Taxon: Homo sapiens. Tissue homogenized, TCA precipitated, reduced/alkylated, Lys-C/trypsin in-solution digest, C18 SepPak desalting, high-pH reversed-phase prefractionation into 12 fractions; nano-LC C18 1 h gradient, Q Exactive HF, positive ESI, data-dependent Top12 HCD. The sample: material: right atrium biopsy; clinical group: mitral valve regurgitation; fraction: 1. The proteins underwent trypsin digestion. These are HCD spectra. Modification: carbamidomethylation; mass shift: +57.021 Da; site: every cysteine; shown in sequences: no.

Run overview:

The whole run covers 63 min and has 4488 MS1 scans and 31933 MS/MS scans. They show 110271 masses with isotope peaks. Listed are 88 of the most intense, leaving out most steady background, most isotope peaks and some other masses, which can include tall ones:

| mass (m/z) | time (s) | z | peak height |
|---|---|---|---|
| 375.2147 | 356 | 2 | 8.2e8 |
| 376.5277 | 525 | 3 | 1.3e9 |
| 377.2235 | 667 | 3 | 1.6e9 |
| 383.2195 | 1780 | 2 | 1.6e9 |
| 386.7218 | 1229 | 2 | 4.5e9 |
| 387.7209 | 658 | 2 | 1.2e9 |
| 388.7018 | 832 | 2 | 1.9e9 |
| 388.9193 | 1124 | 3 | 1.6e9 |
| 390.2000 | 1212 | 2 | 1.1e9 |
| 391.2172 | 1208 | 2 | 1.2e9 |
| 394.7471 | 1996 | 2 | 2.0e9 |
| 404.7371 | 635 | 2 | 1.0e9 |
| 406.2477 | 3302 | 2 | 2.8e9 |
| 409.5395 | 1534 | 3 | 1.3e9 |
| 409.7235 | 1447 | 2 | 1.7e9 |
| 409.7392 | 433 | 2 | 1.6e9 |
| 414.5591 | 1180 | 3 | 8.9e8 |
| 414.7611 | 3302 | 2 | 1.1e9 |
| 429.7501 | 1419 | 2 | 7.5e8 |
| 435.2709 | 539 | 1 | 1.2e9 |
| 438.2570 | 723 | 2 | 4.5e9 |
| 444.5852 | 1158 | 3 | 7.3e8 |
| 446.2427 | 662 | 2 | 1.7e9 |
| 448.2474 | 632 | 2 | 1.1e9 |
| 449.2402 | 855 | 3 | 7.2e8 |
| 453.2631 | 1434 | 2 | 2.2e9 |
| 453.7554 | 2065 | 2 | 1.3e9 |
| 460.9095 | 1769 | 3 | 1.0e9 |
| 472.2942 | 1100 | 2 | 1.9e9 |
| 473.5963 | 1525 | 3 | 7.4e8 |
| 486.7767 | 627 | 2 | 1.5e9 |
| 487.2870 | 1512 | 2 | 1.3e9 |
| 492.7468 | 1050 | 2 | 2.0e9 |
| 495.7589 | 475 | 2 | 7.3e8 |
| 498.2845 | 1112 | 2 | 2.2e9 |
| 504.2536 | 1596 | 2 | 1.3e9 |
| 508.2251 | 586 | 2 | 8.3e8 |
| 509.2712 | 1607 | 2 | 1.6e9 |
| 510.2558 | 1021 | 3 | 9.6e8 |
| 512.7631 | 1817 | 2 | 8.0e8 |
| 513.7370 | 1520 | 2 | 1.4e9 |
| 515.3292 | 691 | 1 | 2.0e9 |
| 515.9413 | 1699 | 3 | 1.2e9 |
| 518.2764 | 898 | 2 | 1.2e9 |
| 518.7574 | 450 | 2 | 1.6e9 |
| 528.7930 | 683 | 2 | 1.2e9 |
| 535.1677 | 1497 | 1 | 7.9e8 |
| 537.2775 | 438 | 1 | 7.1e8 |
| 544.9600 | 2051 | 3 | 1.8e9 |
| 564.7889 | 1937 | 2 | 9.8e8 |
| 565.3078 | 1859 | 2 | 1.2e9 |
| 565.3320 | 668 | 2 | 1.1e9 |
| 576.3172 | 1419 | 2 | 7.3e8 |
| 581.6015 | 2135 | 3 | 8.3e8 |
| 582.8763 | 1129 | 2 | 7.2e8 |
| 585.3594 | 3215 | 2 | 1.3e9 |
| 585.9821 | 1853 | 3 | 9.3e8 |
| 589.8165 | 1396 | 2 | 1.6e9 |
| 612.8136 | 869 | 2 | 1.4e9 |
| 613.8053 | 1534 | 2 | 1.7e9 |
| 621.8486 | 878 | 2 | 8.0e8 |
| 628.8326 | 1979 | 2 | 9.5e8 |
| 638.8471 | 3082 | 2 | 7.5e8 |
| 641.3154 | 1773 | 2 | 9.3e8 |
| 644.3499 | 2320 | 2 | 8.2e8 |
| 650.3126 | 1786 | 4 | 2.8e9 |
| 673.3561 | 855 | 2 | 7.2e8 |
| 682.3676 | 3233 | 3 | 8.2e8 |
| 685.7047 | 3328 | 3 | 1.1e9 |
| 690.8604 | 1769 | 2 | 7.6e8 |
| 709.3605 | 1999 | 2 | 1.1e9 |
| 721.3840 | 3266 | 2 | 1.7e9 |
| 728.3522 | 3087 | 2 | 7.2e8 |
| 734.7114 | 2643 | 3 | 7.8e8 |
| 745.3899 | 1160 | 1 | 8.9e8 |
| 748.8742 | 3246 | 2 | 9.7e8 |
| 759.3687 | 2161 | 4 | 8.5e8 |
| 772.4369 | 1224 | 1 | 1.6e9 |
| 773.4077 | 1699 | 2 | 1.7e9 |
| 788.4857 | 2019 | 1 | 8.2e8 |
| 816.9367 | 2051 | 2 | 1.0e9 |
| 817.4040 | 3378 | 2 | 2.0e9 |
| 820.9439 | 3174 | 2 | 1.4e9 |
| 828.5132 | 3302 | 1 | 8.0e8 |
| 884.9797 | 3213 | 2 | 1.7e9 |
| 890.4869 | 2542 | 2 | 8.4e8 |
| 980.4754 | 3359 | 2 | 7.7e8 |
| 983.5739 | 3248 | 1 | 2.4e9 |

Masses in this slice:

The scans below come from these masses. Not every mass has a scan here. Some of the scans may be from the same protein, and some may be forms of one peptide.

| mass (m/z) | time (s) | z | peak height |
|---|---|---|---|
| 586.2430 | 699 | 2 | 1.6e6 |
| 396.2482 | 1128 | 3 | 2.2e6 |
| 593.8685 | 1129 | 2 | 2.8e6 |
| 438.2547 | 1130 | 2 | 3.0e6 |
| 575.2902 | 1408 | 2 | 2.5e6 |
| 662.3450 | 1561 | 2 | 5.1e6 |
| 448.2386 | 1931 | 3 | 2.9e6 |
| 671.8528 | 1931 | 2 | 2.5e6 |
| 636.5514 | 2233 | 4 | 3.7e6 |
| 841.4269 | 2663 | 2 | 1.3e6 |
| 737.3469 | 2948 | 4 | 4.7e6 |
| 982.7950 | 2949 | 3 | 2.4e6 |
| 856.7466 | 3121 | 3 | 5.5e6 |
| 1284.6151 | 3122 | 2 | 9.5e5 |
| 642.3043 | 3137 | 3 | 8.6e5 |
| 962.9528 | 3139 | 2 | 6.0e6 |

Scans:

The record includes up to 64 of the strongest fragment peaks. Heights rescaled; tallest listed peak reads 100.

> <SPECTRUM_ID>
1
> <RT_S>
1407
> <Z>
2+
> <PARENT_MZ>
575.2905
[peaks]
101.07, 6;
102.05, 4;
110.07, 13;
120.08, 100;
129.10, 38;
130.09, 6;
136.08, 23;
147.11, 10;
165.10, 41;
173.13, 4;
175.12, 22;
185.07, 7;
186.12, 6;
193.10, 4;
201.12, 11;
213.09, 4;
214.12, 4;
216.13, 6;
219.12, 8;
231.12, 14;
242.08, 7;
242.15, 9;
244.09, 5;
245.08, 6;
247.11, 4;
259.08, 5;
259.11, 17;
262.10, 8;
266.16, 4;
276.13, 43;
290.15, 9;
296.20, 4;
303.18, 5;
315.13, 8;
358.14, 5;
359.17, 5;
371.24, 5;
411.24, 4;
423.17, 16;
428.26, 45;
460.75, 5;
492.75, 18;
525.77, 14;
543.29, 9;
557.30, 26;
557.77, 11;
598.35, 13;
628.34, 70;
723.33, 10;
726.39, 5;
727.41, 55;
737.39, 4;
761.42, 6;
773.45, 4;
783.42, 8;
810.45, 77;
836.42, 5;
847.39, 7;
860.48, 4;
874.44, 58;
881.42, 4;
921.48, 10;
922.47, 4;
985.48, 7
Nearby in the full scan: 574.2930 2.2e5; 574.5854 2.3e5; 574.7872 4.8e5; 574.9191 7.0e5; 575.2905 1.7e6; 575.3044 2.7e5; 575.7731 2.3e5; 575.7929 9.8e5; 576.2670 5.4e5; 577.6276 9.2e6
Assignments: y(1) at 175.12, y(3) at 371.24, y(4) at 428.26, y(5) at 557.30, y(6) at 628.34, y(7) at 727.41, y(8) at 874.44, b(2) at 276.13, b(3) at 423.17, y(4)-NH3 at 411.24, y(8)-CH4SO at 810.45, y(9)-NH3 at 985.48, y(9)-H2O 2+ at 492.75, b(2)-NH3 at 259.11, b(3)-CH4SO at 359.17, prec-CH4SO 2+ at 543.29, int M[+15.9949]V-CO at 219.12, int M[+15.9949]V at 247.11, immonium Q at 101.07, immonium E at 102.05, immonium F at 120.08
Matches: {"FQM[+15.9949]VAEGPVR": "secure, 99%"}
Source protein: Obscurin (OBSCN, Q5VST9)

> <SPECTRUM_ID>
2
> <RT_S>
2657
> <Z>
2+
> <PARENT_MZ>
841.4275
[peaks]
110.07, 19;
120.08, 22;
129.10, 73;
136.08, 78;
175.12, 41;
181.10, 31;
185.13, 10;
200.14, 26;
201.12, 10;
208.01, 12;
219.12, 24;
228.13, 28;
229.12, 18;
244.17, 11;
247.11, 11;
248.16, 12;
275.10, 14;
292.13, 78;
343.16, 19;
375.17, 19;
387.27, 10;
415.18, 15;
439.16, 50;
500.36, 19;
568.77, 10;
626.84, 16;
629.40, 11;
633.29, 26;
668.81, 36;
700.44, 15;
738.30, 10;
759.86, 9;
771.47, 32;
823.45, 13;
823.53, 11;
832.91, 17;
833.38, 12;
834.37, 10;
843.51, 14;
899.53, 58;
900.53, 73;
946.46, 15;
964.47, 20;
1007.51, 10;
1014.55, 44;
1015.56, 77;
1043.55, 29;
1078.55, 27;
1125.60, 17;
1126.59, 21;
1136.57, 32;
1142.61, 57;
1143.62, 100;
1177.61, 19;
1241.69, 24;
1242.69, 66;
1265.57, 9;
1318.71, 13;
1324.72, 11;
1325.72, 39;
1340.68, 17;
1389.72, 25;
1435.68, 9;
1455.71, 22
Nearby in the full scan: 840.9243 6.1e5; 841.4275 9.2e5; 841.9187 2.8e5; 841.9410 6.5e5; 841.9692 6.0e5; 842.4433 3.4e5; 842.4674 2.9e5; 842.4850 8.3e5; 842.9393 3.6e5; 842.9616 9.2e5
Assignments: y(1) at 175.12, y(3) at 387.27, y(4) at 500.36, y(5) at 629.40, y(6) at 700.44, y(7) at 771.47, y(9) at 899.53, y(10) at 1014.55, y(11) at 1142.61, y(12) at 1241.69, b(2) at 292.13, b(3) at 439.16, y(11)-NH3 at 1125.60, y(13)-CH4SO at 1324.72, b(2)-NH3 at 275.10, b(3)-CH4SO at 375.17, int VQD at 343.16, immonium Y at 136.08, y(9) M+1 at 900.53, y(10) M+1 at 1015.56, y(11) M+1 at 1143.62, y(12) M+1 at 1242.69, y(13)-CH4SO M+1 at 1325.72
Matches: {"YQM[+15.9949]VQDGAAAELLVR with an M+2 precursor": "secure, 99%"}
Source protein: Obscurin (OBSCN, Q5VST9)

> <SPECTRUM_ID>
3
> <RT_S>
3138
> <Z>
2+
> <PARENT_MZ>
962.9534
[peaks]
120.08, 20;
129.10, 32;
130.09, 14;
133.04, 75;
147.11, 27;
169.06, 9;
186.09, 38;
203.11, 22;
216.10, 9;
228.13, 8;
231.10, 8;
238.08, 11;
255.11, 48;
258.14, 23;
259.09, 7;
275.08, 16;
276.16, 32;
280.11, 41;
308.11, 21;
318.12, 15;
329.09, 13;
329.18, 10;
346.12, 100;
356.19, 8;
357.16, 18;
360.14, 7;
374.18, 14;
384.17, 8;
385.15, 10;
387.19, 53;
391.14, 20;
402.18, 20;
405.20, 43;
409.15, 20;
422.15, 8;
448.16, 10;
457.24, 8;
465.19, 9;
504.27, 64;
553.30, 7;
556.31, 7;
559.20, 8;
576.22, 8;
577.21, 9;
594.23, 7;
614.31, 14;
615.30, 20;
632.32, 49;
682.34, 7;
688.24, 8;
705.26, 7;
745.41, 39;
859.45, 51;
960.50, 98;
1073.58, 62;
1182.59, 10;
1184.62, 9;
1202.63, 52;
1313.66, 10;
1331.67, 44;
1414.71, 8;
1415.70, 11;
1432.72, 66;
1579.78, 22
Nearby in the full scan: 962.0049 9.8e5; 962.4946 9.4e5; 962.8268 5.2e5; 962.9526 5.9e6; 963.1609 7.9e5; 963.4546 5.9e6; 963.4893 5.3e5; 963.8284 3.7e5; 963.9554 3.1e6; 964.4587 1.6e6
Assignments: y(1) at 147.11, y(2) at 276.16, y(3) at 405.20, y(4) at 504.27, y(5) at 632.32, y(6) at 745.41, y(7) at 859.45, y(8) at 960.50, y(9) at 1073.58, y(10) at 1202.63, y(11) at 1331.67, y(12) at 1432.72, y(13) at 1579.78, b(2) at 186.09, b(3) at 346.12, b(5) at 594.23, y(1)-H2O at 129.10, y(1)-NH3 at 130.09, y(2)-H2O at 258.14, y(3)-H2O at 387.19, y(5)-H2O at 614.31, y(5)-NH3 at 615.30, y(10)-H2O at 1184.62, y(11)-H2O at 1313.66, y(12)-H2O at 1414.71, y(12)-NH3 at 1415.70, b(2)-NH3 at 169.06, b(3)-NH3 at 329.09, b(5)-H2O at 576.22, b(5)-NH3 at 577.21, b(6)-H2O at 705.26, a(3) at 318.12, int TN at 216.10, int NL at 228.13, int TE at 231.10, int EE at 259.09, int NC at 275.08, int CF-CO at 280.11, int CF at 308.11, int LTN at 329.18, int NLQ at 356.19, int CFT-H2O at 391.14, int CFT at 409.15, int NCF at 422.15, int TNLQ at 457.24, immonium F at 120.08, immonium C(cam) at 133.04
Matches: {"ANCFTEELTNLQVEEK": "secure, 99%"}
Source protein: Obscurin (OBSCN, Q5VST9)

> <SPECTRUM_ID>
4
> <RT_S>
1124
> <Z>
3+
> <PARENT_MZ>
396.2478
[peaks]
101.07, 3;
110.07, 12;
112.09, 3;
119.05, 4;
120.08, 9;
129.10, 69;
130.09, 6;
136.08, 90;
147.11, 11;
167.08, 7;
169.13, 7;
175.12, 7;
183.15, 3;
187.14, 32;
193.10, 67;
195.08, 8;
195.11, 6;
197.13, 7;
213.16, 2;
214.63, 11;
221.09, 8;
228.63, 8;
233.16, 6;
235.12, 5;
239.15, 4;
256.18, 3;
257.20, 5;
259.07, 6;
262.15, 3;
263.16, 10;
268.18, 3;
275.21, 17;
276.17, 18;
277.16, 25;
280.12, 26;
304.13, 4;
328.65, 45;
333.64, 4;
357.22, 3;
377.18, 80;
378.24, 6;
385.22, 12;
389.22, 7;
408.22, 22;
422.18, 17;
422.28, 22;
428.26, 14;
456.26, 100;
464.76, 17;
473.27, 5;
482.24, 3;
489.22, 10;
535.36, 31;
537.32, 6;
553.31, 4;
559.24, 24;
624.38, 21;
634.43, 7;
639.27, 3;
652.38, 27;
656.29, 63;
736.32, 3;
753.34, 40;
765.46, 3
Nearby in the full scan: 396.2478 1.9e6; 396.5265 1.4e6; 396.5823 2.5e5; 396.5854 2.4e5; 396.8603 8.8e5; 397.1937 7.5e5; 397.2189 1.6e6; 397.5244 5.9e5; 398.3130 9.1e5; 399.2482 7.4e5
Assignments: y(1) at 147.11, y(2) at 275.21, y(3) at 422.28, y(4) at 535.36, y(4) 2+ at 268.18, y(5) at 634.43, b(2) at 256.18, b(3) at 385.22, b(4) at 456.26, b(4) 2+ at 228.63, b(5) at 553.31, b(5) 2+ at 277.16, b(6) at 652.38, b(7) at 765.46, y(1)-H2O at 129.10, y(1)-NH3 at 130.09, y(2)-H2O at 257.20, b(2)-NH3 at 239.15, b(2)-NH3 2+ at 120.08, a(3) at 357.22, a(4) at 428.26, a(6) at 624.38, immonium R-NH3 at 112.09
Matches: {"VREAPVLFKK": "secure, 99%"}
Source protein: Obscurin (OBSCN, Q5VST9)
Probably mixed in: GYTLPPHCSR/3 at m/z 396.53, with y(1) at 175.12, b(2) at 221.09, y(2) at 262.15, y(3) at 422.18, y(4) at 559.24, y(5) at 656.29, y(6) at 753.34

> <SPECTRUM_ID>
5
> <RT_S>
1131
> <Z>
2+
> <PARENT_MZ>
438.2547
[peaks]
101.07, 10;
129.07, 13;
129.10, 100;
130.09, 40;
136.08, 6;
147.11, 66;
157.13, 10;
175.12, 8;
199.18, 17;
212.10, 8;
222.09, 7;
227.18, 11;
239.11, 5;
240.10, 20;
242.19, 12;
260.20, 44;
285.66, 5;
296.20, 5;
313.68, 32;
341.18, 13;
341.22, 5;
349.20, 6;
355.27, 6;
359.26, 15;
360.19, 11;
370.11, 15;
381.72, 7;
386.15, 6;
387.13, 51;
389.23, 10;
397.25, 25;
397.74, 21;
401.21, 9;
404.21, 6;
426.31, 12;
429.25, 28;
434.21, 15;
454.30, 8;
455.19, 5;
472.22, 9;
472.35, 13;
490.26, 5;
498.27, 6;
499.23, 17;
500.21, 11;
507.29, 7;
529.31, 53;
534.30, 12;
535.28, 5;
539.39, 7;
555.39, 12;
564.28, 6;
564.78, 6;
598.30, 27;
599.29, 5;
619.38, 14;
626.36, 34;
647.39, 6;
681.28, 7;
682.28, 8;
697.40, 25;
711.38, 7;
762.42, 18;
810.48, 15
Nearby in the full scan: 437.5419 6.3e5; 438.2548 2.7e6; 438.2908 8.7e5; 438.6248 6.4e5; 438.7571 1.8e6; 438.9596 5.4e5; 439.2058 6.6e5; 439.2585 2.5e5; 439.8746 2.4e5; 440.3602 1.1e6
Assignments: y(1) at 147.11, y(2) at 260.20, y(3) at 359.26, y(4) at 472.35, y(5) at 619.38, y(1)-H2O at 129.10, y(1)-NH3 at 130.09, y(2)-H2O at 242.19, y(5)-CH4SO at 555.39, b(2)-H2O at 239.11, b(2)-NH3 at 240.10, b(3)-H2O at 386.15, b(3)-NH3 at 387.13, b(4)-H2O at 499.23, b(4)-NH3 at 500.21, b(5)-H2O at 598.30, b(6)-H2O at 711.38, a(1) at 101.07, prec-H2O 2+ at 429.25, int M[+15.9949]LV at 360.19
Matches: {"QQM[+15.9949]LVIK": "secure, 99%"}
Source protein: Obscurin (OBSCN, Q5VST9)

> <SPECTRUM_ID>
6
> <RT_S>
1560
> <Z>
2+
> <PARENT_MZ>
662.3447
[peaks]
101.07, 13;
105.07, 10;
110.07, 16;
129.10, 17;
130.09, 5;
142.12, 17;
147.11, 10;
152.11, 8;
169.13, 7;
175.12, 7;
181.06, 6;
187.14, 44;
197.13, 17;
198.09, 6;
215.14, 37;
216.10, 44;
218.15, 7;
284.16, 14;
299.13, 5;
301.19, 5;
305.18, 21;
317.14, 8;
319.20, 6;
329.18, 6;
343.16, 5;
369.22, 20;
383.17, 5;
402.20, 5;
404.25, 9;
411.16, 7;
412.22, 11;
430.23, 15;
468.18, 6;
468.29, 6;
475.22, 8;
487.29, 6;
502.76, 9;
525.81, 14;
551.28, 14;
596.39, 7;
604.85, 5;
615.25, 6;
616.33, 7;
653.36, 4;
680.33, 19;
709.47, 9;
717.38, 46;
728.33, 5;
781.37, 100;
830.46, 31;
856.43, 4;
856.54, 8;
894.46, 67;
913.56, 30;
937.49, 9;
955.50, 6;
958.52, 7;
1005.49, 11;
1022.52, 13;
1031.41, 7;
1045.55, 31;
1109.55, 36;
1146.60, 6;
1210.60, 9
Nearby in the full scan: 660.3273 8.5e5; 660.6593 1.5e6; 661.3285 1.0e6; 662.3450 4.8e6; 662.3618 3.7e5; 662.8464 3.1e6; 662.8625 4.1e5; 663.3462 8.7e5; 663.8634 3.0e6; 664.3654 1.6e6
Assignments: y(1) at 147.11, y(2) at 218.15, y(3) at 305.18, y(4) at 404.25, y(5) at 551.28, y(6) at 680.33, y(7) at 781.37, y(8) at 894.46, y(9) at 1022.52, y(10) at 1109.55, y(11) at 1210.60, b(2) at 215.14, b(4) at 430.23, y(1)-H2O at 129.10, y(1)-NH3 at 130.09, y(5)-CH4SO at 487.29, y(6)-CH4SO at 616.33, y(7)-CH4SO at 717.38, y(8)-CH4SO at 830.46, y(9)-CH4SO at 958.52, y(9)-NH3 at 1005.49, y(9)-H2O 2+ at 502.76, y(10)-CH4SO at 1045.55, y(11)-CH4SO at 1146.60, b(2)-H2O at 197.13, b(3)-H2O at 284.16, b(4)-H2O at 412.22, a(2) at 187.14, int SQ-H2O at 198.09, int SQ at 216.10, int TSQ-H2O at 299.13, int TSQ at 317.14, int SQI at 329.18, immonium Q at 101.07
Matches: {"LTSQITEM[+15.9949]VSAK": "secure, 99%"}
Source protein: Obscurin (OBSCN, Q5VST9)

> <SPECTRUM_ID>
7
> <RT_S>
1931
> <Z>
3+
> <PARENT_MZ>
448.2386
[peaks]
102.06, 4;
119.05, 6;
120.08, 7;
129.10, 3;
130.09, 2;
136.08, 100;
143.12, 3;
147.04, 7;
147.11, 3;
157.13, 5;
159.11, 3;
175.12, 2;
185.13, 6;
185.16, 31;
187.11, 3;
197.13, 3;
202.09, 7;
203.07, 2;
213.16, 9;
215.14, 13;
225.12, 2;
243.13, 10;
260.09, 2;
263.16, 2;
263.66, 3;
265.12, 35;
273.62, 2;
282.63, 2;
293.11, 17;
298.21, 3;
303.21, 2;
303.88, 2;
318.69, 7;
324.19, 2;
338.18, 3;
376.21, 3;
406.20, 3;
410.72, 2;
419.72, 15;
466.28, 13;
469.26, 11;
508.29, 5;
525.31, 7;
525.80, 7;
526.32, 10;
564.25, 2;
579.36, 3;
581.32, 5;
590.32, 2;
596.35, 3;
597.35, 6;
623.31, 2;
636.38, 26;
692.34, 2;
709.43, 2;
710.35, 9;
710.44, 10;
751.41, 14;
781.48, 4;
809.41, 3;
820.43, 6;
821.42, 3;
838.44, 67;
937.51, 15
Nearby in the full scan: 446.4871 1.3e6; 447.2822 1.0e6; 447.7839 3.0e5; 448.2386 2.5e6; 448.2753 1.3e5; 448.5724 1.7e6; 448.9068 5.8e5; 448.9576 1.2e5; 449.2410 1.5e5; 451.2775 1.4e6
Assignments: y(1) at 147.11, y(2) at 303.21, y(3) at 466.28, y(4) at 579.36, y(5) at 636.38, y(5) 2+ at 318.69, y(6) at 751.41, y(6) 2+ at 376.21, y(7) at 838.44, y(7) 2+ at 419.72, y(8) at 937.51, y(8) 2+ at 469.26, y(9) 2+ at 525.80, y(10) 2+ at 590.32, b(2) at 293.11, b(3) at 406.20, y(1)-H2O at 129.10, y(1)-NH3 at 130.09, y(7)-H2O at 820.43, y(7)-NH3 at 821.42, y(7)-H2O 2+ at 410.72, y(10)-H2O 2+ at 581.32, a(2) at 265.12, int VS-CO at 159.11, int LV-CO at 185.16, int VS at 187.11, int SD at 203.07, int LV at 213.16, int EL-CO at 215.14, int EL-H2O at 225.12, int EL at 243.13, int SDG at 260.09, immonium E at 102.06, immonium Y at 136.08
Matches: {"YELVSDGLYRK": "secure, 99%"}
Source protein: Obscurin (OBSCN, Q5VST9)

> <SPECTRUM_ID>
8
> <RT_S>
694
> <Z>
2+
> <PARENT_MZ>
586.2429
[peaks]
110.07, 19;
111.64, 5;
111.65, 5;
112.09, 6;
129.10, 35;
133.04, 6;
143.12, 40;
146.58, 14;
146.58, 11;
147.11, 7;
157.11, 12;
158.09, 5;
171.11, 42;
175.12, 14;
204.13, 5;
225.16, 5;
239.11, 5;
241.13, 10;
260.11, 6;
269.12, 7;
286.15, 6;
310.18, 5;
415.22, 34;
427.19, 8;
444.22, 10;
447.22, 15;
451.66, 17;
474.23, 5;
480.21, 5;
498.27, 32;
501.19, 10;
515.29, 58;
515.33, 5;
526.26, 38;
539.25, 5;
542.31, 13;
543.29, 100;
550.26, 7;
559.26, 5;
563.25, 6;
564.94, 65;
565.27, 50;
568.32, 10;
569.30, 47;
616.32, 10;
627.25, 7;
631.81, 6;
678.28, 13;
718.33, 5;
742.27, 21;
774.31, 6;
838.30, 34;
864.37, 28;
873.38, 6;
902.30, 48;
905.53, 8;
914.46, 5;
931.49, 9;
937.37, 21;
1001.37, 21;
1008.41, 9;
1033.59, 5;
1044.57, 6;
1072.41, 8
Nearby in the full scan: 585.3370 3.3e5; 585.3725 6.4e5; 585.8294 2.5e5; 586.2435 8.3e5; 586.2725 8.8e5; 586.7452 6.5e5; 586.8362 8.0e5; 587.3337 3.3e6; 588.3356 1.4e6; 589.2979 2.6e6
Assignments: y(1) at 147.11, y(2) at 204.13, y(4) at 480.21, y(5) at 627.25, y(6) at 742.27, y(7) at 902.30, y(7) 2+ at 451.66, y(8) at 1001.37, y(8) 2+ at 501.19, y(9) at 1072.41, b(2) at 171.11, y(1)-H2O at 129.10, y(5)-CH4SO at 563.25, y(6)-CH4SO at 678.28, y(7)-CH4SO at 838.30, y(8)-CH4SO at 937.37, y(9)-CH4SO at 1008.41, a(2) at 143.12, immonium C(cam) at 133.04
Matches: {"VAVCDM[+15.9949]M[+15.9949]EGK": "secure, 99%"}
Source protein: Ubiquitin-conjugating enzyme E2 Z (UBE2Z, Q9H832)

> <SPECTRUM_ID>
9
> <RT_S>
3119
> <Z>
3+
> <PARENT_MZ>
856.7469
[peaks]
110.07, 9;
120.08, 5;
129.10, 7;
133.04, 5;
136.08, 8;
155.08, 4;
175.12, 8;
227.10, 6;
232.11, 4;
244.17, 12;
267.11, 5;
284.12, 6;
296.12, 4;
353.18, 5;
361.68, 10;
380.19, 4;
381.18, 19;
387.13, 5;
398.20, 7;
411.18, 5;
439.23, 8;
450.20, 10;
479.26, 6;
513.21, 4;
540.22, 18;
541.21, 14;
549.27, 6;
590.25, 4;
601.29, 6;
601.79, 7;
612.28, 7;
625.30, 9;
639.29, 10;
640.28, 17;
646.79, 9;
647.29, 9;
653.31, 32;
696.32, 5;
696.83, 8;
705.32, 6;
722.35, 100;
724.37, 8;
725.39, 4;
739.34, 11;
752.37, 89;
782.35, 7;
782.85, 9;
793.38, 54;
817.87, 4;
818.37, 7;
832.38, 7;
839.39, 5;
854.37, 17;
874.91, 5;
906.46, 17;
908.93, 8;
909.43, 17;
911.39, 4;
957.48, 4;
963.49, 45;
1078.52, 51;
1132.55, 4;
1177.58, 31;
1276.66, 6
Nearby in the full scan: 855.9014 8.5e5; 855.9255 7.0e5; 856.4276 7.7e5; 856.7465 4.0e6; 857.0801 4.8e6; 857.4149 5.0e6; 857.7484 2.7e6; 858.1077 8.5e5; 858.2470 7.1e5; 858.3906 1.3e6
Assignments: y(1) at 175.12, y(3) at 439.23, y(5) at 625.30, y(6) at 722.35, y(6) 2+ at 361.68, y(7) at 793.38, y(9) at 963.49, y(10) at 1078.52, y(11) at 1177.58, y(12) at 1276.66, y(17) 2+ at 908.93, b(3) at 411.18, b(4) at 540.22, b(5) at 653.31, b(6) at 752.37, b(10) at 1132.55, b(11) 2+ at 646.79, b(12) 2+ at 696.32, y(6)-NH3 at 705.32, int PG at 155.08, int PE at 227.10, int HE at 267.11, int GPE at 284.12, int HEL at 380.19, int PGPE at 381.18, int PEC at 387.13, int HELV at 479.26, int PGPEC at 541.21, int PGPECV at 640.28, immonium H at 110.07, immonium C(cam) at 133.04, immonium Y at 136.08, b(11) 2+ M+1 at 647.29, b(12) 2+ M+1 at 696.83, y(17) 2+ M+1 at 909.43
Matches: {"LCHELVPGPECVVDGLAPGETYR": "secure, 99%"}
Source protein: Obscurin (OBSCN, Q5VST9)

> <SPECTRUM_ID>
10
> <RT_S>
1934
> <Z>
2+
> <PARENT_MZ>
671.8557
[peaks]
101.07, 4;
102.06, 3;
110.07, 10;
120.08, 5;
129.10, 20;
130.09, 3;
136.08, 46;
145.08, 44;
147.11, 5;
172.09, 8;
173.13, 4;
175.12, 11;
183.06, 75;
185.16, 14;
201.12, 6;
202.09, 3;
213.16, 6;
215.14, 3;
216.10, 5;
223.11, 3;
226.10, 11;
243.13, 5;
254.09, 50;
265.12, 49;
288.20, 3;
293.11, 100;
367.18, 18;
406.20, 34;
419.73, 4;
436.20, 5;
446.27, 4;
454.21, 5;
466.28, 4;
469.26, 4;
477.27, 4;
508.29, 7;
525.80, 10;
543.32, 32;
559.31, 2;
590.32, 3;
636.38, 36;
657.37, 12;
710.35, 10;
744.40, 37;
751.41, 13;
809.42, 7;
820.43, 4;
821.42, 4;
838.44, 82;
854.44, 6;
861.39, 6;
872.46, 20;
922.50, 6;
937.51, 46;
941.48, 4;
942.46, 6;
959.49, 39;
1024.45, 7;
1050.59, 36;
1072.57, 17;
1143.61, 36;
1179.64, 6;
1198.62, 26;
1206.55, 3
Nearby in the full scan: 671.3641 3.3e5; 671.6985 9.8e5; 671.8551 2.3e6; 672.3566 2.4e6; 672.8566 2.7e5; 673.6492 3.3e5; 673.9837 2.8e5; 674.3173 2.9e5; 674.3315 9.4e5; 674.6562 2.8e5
Same neutral mass as scan 7, in a different charge state and at about the same time. Shared peaks include scan 7's y(5), y(6), y(7), y(7) 2+, y(8), y(8) 2+, y(9) 2+ and y(10) 2+.
Assignments: y(1) at 147.11, y(3) at 466.28, y(5) at 636.38, y(6) at 751.41, y(7) at 838.44, y(7) 2+ at 419.73, y(8) at 937.51, y(8) 2+ at 469.26, y(9) at 1050.59, y(9) 2+ at 525.80, y(10) at 1179.64, y(10) 2+ at 590.32, b(2) at 293.11, b(3) at 406.20, y(1)-H2O at 129.10, y(1)-NH3 at 130.09, y(7)-H2O at 820.43, y(7)-NH3 at 821.42, a(2) at 265.12, int LV-CO at 185.16, int LV at 213.16, int EL-CO at 215.14, int EL at 243.13, immonium E at 102.06, immonium Y at 136.08
Matches: {"YELVSDGLYRK": "secure, 99%"}
Source protein: Obscurin (OBSCN, Q5VST9)

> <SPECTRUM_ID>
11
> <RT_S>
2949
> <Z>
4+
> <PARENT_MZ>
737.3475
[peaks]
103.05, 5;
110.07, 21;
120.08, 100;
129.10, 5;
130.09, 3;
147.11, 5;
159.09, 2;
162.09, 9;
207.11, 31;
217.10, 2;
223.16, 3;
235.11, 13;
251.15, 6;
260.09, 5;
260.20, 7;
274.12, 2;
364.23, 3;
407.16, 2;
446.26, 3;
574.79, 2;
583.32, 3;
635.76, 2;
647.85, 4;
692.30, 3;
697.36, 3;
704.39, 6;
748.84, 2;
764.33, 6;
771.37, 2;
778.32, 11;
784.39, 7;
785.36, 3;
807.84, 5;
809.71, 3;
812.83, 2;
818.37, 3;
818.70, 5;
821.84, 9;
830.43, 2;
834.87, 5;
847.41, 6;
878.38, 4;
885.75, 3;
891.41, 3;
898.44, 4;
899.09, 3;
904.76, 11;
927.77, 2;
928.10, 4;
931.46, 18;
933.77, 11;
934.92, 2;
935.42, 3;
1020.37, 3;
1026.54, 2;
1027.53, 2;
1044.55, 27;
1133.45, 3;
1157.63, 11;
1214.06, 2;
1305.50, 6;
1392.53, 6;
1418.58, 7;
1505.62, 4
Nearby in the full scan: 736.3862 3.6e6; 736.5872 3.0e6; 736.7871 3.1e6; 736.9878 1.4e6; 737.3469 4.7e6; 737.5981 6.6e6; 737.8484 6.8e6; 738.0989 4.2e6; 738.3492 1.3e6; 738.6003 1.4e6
Assignments: y(1) at 147.11, y(2) at 260.20, y(4) at 446.26, y(5) at 583.32, y(6) at 697.36, y(7) at 784.39, y(8) at 931.46, y(9) at 1044.55, y(10) at 1157.63, y(11) 2+ at 647.85, y(12) 2+ at 704.39, y(19) 3+ at 771.37, y(20) 2+ at 1214.06, y(20) 3+ at 809.71, y(21) 3+ at 847.41, y(22) 3+ at 885.75, y(23) 3+ at 904.76, y(24) 3+ at 933.77, b(2) at 235.11, b(4) at 407.16, y(1)-H2O at 129.10, y(1)-NH3 at 130.09, y(9)-H2O at 1026.54, b(2)-H2O at 217.10, b(3)-H2O at 274.12, a(2) at 207.11, int LH-CO at 223.16, int LH at 251.15, int SGD at 260.09, int LHI at 364.23, immonium H at 110.07, immonium F at 120.08
Matches: {"FSGDLDDQTCREDLHILFSNHGEIK": "secure, 99%"}
Source protein: Lupus La protein (SSB, P05455)

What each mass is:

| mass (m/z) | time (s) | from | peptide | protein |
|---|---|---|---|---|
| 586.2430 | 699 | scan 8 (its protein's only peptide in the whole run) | VAVCDM[+15.9949]M[+15.9949]EGK | UBE2Z (rests on one peptide) |
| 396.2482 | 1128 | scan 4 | VREAPVLFKK | OBSCN |
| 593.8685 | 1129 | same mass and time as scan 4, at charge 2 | VREAPVLFKK | OBSCN |
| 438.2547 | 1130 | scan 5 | QQM[+15.9949]LVIK | OBSCN |
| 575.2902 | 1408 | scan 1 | FQM[+15.9949]VAEGPVR | OBSCN |
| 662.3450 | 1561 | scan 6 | LTSQITEM[+15.9949]VSAK | OBSCN |
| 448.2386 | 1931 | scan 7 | YELVSDGLYRK | OBSCN |
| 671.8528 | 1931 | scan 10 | YELVSDGLYRK | OBSCN |
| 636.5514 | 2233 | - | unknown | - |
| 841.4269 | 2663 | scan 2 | YQM[+15.9949]VQDGAAAELLVR with an M+2 precursor | OBSCN |
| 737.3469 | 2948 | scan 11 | FSGDLDDQTCREDLHILFSNHGEIK | SSB |
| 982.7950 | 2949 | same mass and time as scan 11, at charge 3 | FSGDLDDQTCREDLHILFSNHGEIK | SSB |
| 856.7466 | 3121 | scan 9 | LCHELVPGPECVVDGLAPGETYR | OBSCN |
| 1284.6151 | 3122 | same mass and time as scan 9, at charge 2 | LCHELVPGPECVVDGLAPGETYR | OBSCN |
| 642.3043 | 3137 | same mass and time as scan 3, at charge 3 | ANCFTEELTNLQVEEK | OBSCN |
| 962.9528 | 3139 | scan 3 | ANCFTEELTNLQVEEK | OBSCN |

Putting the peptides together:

- Scans 1, 2, 3, 4, 5, 6, 7, 9 and 10: 8 peptides of Obscurin (OBSCN, Q5VST9). These scans cover residues 1854-1863, 1983-1992, 2335-2345, 2915-2930, 4024-4038, 4571-4593, 4677-4683 and 5539-5550 of its 7968 residues.